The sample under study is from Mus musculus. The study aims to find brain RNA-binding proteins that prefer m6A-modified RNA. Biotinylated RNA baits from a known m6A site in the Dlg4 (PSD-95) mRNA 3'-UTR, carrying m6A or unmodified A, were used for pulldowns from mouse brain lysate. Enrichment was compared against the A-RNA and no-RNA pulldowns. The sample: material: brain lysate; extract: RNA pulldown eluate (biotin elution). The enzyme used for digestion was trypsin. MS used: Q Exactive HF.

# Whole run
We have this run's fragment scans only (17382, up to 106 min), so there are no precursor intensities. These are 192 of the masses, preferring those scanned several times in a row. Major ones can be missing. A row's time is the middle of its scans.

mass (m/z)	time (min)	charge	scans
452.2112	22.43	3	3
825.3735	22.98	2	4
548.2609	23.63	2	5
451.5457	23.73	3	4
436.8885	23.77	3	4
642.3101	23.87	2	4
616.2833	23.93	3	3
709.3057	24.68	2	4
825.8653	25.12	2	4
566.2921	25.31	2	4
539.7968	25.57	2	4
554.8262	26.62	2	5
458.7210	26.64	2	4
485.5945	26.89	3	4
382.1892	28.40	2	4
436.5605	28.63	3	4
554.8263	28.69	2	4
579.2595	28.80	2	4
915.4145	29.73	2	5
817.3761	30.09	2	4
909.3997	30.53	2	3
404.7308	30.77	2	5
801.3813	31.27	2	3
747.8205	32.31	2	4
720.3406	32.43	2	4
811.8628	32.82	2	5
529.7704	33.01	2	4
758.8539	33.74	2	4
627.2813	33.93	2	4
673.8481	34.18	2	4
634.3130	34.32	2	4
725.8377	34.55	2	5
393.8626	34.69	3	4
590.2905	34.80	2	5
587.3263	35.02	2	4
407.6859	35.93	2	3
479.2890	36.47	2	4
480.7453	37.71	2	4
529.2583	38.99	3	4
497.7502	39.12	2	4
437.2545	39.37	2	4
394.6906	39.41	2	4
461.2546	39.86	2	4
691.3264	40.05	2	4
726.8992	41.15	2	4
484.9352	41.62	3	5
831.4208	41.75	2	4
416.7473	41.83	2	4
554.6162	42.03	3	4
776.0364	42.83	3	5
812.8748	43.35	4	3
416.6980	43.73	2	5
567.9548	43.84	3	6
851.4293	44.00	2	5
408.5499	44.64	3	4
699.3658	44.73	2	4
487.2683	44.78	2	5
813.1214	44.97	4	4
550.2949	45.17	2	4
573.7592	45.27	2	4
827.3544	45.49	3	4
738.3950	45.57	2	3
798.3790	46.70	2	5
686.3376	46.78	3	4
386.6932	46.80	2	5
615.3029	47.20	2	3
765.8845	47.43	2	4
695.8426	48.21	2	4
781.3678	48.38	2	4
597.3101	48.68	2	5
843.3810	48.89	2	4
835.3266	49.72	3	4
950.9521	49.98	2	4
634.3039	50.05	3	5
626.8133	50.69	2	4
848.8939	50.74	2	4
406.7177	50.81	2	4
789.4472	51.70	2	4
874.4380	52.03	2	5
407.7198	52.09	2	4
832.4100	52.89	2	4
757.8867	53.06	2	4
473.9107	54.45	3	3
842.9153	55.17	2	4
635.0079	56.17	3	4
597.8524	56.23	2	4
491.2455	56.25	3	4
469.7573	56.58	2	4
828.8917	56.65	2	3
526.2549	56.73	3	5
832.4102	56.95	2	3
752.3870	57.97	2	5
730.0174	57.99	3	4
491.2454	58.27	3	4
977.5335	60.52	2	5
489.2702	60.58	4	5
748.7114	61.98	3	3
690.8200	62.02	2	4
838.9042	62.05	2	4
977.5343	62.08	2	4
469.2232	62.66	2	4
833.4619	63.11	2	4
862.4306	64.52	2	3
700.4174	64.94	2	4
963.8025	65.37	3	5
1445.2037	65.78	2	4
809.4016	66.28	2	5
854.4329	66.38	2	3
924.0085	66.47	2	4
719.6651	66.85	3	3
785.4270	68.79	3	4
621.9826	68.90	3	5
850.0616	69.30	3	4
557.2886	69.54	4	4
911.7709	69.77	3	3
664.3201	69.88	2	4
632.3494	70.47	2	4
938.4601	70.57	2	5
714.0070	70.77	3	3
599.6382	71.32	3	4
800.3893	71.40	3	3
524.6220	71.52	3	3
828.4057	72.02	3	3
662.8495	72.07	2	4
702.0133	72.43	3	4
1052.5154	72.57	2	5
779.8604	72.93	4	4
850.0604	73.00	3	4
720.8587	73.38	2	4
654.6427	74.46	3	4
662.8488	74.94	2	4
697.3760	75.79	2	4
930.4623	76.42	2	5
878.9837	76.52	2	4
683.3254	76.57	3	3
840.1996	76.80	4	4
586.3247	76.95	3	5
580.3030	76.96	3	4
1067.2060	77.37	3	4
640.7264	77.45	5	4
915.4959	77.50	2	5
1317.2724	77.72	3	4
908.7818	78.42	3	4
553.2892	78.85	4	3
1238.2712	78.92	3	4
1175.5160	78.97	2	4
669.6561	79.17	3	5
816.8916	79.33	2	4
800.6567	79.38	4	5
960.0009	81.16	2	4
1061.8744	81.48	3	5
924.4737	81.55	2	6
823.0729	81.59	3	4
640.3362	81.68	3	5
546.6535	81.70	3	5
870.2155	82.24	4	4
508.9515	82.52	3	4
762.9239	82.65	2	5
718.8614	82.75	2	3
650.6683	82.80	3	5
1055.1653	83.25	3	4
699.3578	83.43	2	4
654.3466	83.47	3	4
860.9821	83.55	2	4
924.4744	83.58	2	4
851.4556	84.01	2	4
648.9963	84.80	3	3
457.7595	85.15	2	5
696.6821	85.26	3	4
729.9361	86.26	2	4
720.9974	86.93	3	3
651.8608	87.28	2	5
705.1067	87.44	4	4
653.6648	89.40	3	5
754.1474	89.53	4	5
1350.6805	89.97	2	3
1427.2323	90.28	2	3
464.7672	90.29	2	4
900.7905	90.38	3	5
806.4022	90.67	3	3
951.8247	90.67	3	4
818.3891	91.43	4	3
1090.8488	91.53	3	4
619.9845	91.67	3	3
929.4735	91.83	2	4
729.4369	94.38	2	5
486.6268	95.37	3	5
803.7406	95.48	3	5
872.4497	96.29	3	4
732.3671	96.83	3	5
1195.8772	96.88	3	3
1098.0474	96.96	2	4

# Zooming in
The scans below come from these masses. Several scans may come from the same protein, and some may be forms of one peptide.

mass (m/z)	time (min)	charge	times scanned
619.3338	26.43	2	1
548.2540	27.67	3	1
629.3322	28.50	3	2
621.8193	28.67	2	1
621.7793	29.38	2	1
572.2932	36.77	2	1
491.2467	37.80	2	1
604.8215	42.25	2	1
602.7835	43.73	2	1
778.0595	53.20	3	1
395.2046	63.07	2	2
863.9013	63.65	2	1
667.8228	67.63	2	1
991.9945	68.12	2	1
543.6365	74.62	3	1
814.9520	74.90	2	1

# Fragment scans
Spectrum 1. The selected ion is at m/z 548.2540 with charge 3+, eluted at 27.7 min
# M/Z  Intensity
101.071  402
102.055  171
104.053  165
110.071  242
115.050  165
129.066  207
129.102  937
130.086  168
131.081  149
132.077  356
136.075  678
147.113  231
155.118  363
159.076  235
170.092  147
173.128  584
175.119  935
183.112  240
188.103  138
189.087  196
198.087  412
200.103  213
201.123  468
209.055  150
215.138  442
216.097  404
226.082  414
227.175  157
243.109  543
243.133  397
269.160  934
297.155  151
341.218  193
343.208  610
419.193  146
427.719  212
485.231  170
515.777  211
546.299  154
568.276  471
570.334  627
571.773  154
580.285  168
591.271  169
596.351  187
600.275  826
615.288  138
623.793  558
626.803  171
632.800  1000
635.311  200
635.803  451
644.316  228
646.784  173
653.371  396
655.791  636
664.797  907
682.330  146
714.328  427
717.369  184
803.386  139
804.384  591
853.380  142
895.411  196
Best match: GGTVETEDHM[+15.9949]GGIPAR 99%
From: Phosphatidylinositol 4-phosphate 5-kinase type-1 alpha (Pip5k1a, P70182)
Peak identities: y1 175.119 | y3 343.208 | y6 570.334 | y7 717.369 | y8++ 427.719 | y9++ 485.231 | y11++ 600.275 | y12++ 664.797 | y13++ 714.328 | b2 115.050 | b3 216.097 | y7-CH4SO 653.371 | y11-CH4SO++ 568.276 | y11-H2O++ 591.271 | y12-CH4SO++ 632.800 | y12-H2O++ 655.791 | y13-CH4SO++ 682.330 | b3-H2O 198.087 | b4-H2O 297.155 | a3 188.103 | imm E 102.055 | imm M 104.053 | imm H 110.071

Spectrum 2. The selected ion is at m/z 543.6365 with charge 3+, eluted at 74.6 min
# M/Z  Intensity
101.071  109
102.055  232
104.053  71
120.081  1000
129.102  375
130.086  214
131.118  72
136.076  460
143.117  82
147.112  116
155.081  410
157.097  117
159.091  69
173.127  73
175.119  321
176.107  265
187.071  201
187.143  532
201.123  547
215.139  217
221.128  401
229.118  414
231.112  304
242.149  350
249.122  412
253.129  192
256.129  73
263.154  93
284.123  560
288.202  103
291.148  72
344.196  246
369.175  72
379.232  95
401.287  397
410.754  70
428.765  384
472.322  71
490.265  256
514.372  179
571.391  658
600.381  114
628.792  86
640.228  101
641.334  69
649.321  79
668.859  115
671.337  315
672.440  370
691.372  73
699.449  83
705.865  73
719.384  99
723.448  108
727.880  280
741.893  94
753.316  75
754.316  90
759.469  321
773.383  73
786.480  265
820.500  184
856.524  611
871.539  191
Best match: FTLQPGEPSTGLLIR 99%
From: tRNA 2'-phosphotransferase 1 (Trpt1, Q8K3A2)
Peak identities: y1 175.119 | y2 288.202 | y3 401.287 | y4 514.372 | y5 571.391 | y6 672.440 | y7 759.469 | y8 856.524 | y8++ 428.765 | b2 249.122 | b4 490.265 | b7 773.383 | b2-H2O 231.112 | b3-H2O 344.196 | a2 221.128 | int(PG) 155.081 | int(GE) 187.071 | int(TL-CO) 187.143 | int(TL) 215.139 | int(LQ) 242.149 | int(PGE) 284.123 | imm Q 101.071 | imm E 102.055 | imm F 120.081

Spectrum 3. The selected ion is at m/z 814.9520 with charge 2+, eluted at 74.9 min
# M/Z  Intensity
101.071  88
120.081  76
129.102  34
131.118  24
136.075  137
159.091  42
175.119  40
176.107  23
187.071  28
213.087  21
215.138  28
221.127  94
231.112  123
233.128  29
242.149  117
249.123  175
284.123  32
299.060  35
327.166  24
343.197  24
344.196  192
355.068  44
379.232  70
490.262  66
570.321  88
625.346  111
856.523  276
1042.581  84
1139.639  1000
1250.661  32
The same neutral mass as scan 2, in a different charge state and at about the same time. Recurring here: scan 2's b2, b4, y1 and y8.
Best match: FTLQPGEPSTGLLIR 90%
From: tRNA 2'-phosphotransferase 1 (Trpt1, Q8K3A2)
Peak identities: y1 175.119 | y8 856.523 | y10 1042.581 | y11 1139.639 | y11++ 570.321 | b2 249.123 | b4 490.262 | y12-NH3 1250.661 | y12-H2O++ 625.346 | b2-H2O 231.112 | b3-H2O 344.196 | a2 221.127 | int(GE) 187.071 | int(TL) 215.138 | int(LQ) 242.149 | int(PGE) 284.123 | int(TLQ) 343.197 | imm Q 101.071 | imm F 120.081

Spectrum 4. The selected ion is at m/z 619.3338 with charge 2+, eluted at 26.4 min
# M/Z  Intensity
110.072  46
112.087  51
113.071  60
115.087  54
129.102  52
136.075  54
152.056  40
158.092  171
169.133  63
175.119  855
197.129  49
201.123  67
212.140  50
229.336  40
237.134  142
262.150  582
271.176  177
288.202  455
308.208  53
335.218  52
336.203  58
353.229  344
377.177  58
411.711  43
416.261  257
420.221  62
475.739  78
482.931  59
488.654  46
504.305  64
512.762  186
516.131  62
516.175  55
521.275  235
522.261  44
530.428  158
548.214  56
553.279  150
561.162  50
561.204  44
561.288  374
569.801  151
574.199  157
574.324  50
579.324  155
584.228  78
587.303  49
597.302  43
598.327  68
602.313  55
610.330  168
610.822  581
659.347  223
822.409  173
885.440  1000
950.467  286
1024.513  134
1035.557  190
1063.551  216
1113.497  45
Best match: VPRPENEQLR 99%
From: Protein LSM14 homolog A (Lsm14a, Q8K2F8)
Peak identities: y1 175.119 | y2 288.202 | y3 416.261 | y5 659.347 | y7 885.440 | y8++ 521.275 | y9++ 569.801 | b2 197.129 | b3 353.229 | b5 579.324 | b7 822.409 | b7++ 411.711 | b8 950.467 | b8++ 475.739 | b9 1063.551 | y1-NH3 158.092 | y2-NH3 271.176 | y8-NH3 1024.513 | y8-NH3++ 512.762 | y9-NH3++ 561.288 | b3-H2O 335.218 | b3-NH3 336.203 | a2 169.133 | a9 1035.557 | prec-H2O++ 610.330 | prec-NH3++ 610.822 | imm R-NH3 112.087

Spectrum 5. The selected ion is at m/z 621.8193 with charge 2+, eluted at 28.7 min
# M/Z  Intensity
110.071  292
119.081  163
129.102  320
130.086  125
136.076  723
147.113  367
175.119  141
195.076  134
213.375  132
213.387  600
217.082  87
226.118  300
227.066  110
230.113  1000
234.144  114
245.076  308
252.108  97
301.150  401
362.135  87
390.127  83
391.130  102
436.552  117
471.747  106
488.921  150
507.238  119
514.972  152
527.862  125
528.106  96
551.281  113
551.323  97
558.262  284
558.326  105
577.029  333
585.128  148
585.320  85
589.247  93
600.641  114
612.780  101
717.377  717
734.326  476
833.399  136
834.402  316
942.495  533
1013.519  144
Best match: TQAPQPLGTDSK 99%
From: Microtubule-associated serine/threonine-protein kinase 1 (Mast1, Q9R1L5)
Peak identities: y1 147.113 | y2 234.144 | y5 507.238 | y7 717.377 | y9 942.495 | y9++ 471.747 | y10 1013.519 | b2 230.113 | b3 301.150 | y1-H2O 129.102 | y1-NH3 130.086

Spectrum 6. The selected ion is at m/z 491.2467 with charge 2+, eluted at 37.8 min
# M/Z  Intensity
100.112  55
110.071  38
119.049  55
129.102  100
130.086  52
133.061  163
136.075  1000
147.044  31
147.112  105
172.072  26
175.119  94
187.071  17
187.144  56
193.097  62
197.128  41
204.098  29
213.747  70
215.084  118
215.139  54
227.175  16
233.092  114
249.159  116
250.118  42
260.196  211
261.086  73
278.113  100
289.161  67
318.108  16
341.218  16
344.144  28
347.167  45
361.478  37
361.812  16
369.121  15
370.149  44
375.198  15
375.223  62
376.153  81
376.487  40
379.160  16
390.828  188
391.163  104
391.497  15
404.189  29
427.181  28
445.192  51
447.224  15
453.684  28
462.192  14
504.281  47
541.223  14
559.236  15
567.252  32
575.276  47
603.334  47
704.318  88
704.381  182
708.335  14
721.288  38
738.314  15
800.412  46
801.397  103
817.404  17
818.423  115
Best match: NYTDDLLK 70%; else YNTDDLLK 15%
The order of two neighbouring residues is in doubt.
From: BLOC-2 complex member HPS3 (Hps3, Q91VB4), if the peptide is right
Peak identities for the leading candidate: y1 147.112 | y2 260.196 | y5 603.334 | y6 704.381 | b2 278.113 | b3 379.160 | y1-H2O 129.102 | y1-NH3 130.086 | b2-NH3 261.086 | a2 250.118 | int(DDL) 344.144 | int(TDDL) 445.192 | imm Y 136.075

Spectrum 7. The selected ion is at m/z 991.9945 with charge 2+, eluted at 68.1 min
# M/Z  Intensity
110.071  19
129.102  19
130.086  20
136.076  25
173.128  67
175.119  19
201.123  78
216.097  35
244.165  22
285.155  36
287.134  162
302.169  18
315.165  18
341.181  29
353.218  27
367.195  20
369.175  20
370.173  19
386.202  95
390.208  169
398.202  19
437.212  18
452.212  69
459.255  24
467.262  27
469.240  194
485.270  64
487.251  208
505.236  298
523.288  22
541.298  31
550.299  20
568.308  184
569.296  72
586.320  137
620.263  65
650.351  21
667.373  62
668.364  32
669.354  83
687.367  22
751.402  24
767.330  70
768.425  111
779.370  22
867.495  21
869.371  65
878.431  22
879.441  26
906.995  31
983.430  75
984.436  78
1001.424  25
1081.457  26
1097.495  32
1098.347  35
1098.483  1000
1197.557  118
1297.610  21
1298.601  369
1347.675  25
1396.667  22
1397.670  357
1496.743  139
Best match: not identified
Some peaks fit a peptide that may have been co-isolated: TVTNAVVTVPAYFNDSQR/2 at m/z 991.50, with y1 175.119 | b2 201.123 | b3 302.169 | y3 390.208 | b5 487.251 | y4 505.236 | b6 586.320 | y9 1097.495 | y11 1297.610

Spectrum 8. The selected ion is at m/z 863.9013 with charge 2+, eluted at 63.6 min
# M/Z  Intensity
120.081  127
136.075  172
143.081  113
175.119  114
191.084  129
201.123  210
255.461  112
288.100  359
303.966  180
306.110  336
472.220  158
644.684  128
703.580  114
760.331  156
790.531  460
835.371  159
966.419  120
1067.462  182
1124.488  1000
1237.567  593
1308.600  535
Best match: SMSLALGTMTEEETAR 99%
From: Ankyrin repeat domain-containing protein 63 (Ankrd63, A2ARS0)
Peak identities: y1 175.119 | y7 835.371 | y8 966.419 | y9 1067.462 | y10 1124.488 | y11 1237.567 | y12 1308.600 | b3 306.110 | b3-H2O 288.100 | b5-H2O 472.220 | a2 191.084 | int(SL) 201.123

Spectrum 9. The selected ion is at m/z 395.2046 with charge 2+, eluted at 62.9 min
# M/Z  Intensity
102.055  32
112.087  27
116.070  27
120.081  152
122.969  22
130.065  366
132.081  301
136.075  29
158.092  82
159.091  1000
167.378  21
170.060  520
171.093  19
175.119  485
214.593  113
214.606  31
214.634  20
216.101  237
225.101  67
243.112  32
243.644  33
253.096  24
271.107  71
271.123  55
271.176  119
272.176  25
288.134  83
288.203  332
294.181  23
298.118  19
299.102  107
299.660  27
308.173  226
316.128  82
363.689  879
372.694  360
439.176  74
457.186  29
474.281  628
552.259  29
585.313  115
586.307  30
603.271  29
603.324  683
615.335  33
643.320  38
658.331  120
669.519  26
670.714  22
Best match: unidentified

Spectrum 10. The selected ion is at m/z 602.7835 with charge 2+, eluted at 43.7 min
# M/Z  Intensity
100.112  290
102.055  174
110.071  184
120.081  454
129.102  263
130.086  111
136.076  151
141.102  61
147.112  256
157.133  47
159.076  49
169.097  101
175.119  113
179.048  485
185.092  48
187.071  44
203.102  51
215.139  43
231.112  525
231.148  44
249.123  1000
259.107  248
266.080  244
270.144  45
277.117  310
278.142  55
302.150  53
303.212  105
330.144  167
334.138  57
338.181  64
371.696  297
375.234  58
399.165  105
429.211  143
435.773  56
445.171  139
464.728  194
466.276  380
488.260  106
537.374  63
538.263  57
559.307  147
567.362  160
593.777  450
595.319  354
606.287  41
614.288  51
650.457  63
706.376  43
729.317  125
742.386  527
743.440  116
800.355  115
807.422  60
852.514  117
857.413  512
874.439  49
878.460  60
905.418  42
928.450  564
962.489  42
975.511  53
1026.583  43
Best match: EFADFEYRK 99%
From: Protein LSM14 homolog A (Lsm14a, Q8K2F8)
Peak identities: y1 147.112 | y2 303.212 | y3 466.276 | y4 595.319 | y5 742.386 | y5++ 371.696 | y6 857.413 | y6++ 429.211 | y7 928.450 | y7++ 464.728 | y8++ 538.263 | b2 277.117 | y1-H2O 129.102 | y1-NH3 130.086 | b2-H2O 259.107 | b3-H2O 330.144 | b4-H2O 445.171 | a1 102.055 | a2 249.123 | prec-H2O++ 593.777 | int(AD-CO) 159.076 | int(AD) 187.071 | int(FAD) 334.138 | imm F 120.081 | imm Y 136.076

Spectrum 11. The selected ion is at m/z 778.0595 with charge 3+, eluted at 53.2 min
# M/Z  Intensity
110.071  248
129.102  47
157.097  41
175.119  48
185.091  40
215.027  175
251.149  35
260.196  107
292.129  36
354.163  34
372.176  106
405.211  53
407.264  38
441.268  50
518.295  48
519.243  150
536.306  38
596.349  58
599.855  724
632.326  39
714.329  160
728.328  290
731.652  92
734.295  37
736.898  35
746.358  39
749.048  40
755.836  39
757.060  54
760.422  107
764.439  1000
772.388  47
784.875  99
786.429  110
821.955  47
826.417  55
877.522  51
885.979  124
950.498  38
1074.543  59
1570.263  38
Best match: SPTM[+15.9949]EQAVQTASAHLPAPAPVGR 90%
From: Protein LSM14 homolog A (Lsm14a, Q8K2F8)
Peak identities: y1 175.119 | y6 596.349 | y8 764.439 | y9 877.522 | y15++ 736.898 | y16++ 786.429 | y17++ 821.955 | y18++ 885.979 | y19++ 950.498 | y21++ 1074.543 | y22+++ 749.048 | b2 185.091 | b14++ 728.328 | b15++ 784.875 | a2 157.097 | prec-NH3+++ 772.388 | int(HL) 251.149 | imm H 110.071

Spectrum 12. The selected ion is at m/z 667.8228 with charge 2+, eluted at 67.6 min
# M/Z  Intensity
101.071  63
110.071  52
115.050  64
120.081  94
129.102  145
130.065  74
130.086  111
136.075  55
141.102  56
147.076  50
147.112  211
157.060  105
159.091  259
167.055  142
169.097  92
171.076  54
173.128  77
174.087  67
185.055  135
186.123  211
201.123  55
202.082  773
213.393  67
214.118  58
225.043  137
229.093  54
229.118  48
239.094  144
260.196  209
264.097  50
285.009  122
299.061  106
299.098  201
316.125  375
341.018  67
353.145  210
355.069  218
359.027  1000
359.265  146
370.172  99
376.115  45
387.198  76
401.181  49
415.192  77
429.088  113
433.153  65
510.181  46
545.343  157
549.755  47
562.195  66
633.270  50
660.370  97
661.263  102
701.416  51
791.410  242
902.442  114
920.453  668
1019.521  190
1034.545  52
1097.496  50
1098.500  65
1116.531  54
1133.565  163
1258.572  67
Best match: SNNVEMDWVLK 99%
From: Heterogeneous nuclear ribonucleoprotein H (Hnrnph1, O35737)
Peak identities: y1 147.112 | y2 260.196 | y3 359.265 | y4 545.343 | y5 660.370 | y6 791.410 | y7 920.453 | y8 1019.521 | y9 1133.565 | b2 202.082 | b3 316.125 | b4 415.192 | y1-H2O 129.102 | y1-NH3 130.086 | y7-H2O 902.442 | y9-NH3 1116.531 | b2-NH3 185.055 | b3-NH3 299.098 | a2 174.087 | a4 387.198 | int(NV-CO) 186.123 | int(VE-CO) 201.123 | int(NV) 214.118 | int(NN) 229.093 | int(VE) 229.118 | int(EMD) 376.115 | int(DWV) 401.181 | int(MDW) 433.153 | int(EMDW) 562.195 | imm W 159.091

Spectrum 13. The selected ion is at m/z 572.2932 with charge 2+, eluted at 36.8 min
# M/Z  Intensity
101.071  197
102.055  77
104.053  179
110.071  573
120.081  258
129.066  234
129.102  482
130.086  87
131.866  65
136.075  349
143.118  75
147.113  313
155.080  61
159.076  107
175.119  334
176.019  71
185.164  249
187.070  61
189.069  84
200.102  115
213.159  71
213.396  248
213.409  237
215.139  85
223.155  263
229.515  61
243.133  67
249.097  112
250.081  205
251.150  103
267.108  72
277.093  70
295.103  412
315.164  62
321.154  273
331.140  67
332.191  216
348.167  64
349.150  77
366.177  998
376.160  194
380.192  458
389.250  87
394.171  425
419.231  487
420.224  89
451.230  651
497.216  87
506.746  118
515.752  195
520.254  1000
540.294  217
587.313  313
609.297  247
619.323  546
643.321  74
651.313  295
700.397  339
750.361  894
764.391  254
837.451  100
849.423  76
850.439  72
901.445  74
Best match: LEHIM[+15.9949]DLTR 99%
From: Cytoplasmic dynein 1 heavy chain 1 (Dync1h1, Q9JHU4)
Peak identities: y1 175.119 | y3 389.250 | y5 651.313 | y6 764.391 | y7++ 451.230 | y8++ 515.752 | b2 243.133 | b3 380.192 | y5-CH4SO 587.313 | y6-CH4SO 700.397 | y7-CH4SO 837.451 | y7-CH4SO++ 419.231 | y8-H2O++ 506.746 | a2 215.139 | prec-CH4SO++ 540.294 | imm E 102.055 | imm M 104.053 | imm H 110.071

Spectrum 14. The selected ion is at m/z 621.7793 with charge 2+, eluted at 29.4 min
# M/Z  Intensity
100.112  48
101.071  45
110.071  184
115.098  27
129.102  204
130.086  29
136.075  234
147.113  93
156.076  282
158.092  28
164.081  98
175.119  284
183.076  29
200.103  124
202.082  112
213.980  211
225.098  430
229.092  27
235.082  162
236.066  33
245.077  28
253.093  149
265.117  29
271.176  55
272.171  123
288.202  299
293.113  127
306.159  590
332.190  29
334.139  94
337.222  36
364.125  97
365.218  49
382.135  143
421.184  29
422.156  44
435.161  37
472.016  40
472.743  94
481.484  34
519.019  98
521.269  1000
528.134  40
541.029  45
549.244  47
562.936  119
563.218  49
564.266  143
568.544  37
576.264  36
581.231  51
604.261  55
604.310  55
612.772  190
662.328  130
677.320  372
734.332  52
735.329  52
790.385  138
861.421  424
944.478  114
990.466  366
Best match: HDEWLSC[+57.0215]APK 80%; else none of these 20%
From: Calmodulin-binding transcription activator 2 (Camta2, Q80Y50), if the peptide is right
Peak identities: y1 147.113 | y7 861.421 | y8 990.466 | b2 253.093 | b3 382.135 | y1-H2O 129.102 | y1-NH3 130.086 | b2-H2O 235.082 | b3-H2O 364.125 | a2 225.098 | prec-H2O++ 612.772 | imm H 110.071

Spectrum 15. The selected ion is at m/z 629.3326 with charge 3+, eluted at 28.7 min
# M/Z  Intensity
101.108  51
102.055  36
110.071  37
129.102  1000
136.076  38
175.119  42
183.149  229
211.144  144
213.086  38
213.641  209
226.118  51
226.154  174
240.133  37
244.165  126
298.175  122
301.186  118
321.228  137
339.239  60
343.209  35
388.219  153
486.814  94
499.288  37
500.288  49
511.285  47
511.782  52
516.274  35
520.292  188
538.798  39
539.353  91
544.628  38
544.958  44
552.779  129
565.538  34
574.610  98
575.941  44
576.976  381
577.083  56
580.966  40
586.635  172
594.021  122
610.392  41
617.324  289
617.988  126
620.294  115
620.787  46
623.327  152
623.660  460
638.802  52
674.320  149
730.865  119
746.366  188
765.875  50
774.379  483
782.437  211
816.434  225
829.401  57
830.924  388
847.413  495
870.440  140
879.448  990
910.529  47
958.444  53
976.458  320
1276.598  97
Best match: KPLSLAGDKETETQSGPK 99%
From: tRNA 2'-phosphotransferase 1 (Trpt1, Q8K3A2)
Peak identities: y2 244.165 | y3 301.186 | y4 388.219 | y5 516.274 | y6 617.324 | y7 746.366 | y8 847.413 | y9 976.458 | y10++ 552.779 | y12 1276.598 | y12++ 638.802 | y13++ 674.320 | y14++ 730.865 | y15++ 774.379 | y16++ 830.924 | y17++ 879.448 | y17+++ 586.635 | b2 226.154 | b3 339.239 | b4++ 213.641 | b5 539.353 | b6 610.392 | b8 782.437 | b9 910.529 | b10++ 520.292 | b17++ 870.440 | y1-H2O 129.102 | y8-H2O 829.401 | y9-H2O 958.444 | b3-H2O 321.228 | b10-H2O++ 511.285 | b10-NH3++ 511.782 | a1 101.108 | prec-H2O+++ 623.327 | prec-NH3+++ 623.660 | int(PL-CO) 183.149 | int(PL) 211.144 | int(PLS) 298.175 | imm E 102.055

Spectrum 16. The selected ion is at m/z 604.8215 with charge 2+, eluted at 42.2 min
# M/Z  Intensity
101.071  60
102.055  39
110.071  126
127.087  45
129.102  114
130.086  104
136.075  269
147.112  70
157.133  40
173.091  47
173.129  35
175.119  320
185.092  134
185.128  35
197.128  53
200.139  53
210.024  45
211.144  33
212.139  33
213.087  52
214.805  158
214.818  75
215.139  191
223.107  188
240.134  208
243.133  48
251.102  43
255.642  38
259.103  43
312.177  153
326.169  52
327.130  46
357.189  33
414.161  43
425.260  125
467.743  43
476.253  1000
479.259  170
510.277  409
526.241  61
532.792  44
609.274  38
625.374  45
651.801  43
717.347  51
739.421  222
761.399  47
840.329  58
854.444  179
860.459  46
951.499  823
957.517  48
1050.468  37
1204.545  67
Best match: GSLPDNSILHR 99%
From: Sorbin and SH3 domain-containing protein 2 (Sorbs2, Q3UTJ2)
Peak identities: y1 175.119 | y2 312.177 | y3 425.260 | y5 625.374 | y6 739.421 | y7 854.444 | y8 951.499 | y8++ 476.253 | y9++ 532.792 | y8-NH3++ 467.743 | b3-H2O 240.134 | int(PD-CO) 185.092 | int(LP) 211.144 | int(PD) 213.087 | int(LPD) 326.169 | int(PDN) 327.130 | int(PDNS) 414.161 | imm H 110.071

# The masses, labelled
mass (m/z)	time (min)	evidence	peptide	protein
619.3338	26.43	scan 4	VPRPENEQLR	Lsm14a
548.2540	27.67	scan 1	GGTVETEDHM[+15.9949]GGIPAR	Pip5k1a
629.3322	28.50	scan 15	KPLSLAGDKETETQSGPK	Trpt1
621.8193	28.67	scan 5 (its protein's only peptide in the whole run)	TQAPQPLGTDSK	Mast1 (rests on one peptide)
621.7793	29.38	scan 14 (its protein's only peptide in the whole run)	HDEWLSC[+57.0215]APK (uncertain)	Camta2, if the peptide is right (rests on one peptide)
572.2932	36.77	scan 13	LEHIM[+15.9949]DLTR	Dync1h1
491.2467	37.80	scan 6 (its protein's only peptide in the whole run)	NYTDDLLK (uncertain)	Hps3, if the peptide is right (rests on one peptide)
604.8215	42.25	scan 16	GSLPDNSILHR	Sorbs2
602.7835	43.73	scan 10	EFADFEYRK	Lsm14a
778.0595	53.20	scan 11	SPTM[+15.9949]EQAVQTASAHLPAPAPVGR	Lsm14a
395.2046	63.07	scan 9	unknown	-
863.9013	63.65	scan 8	SMSLALGTMTEEETAR	Ankrd63
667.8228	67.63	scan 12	SNNVEMDWVLK	Hnrnph1
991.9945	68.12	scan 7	unknown	-
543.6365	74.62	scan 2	FTLQPGEPSTGLLIR	Trpt1
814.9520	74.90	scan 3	FTLQPGEPSTGLLIR	Trpt1

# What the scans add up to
- Scans 2, 3 and 15: 2 peptides of tRNA 2'-phosphotransferase 1 (Trpt1, Q8K3A2). These scans cover residues 82-96 and 220-237 of its 249 residues.
- Scans 4, 10 and 11: 3 peptides of Protein LSM14 homolog A (Lsm14a, Q8K2F8). These scans cover residues 192-214, 244-253 and 448-456 of its 462 residues.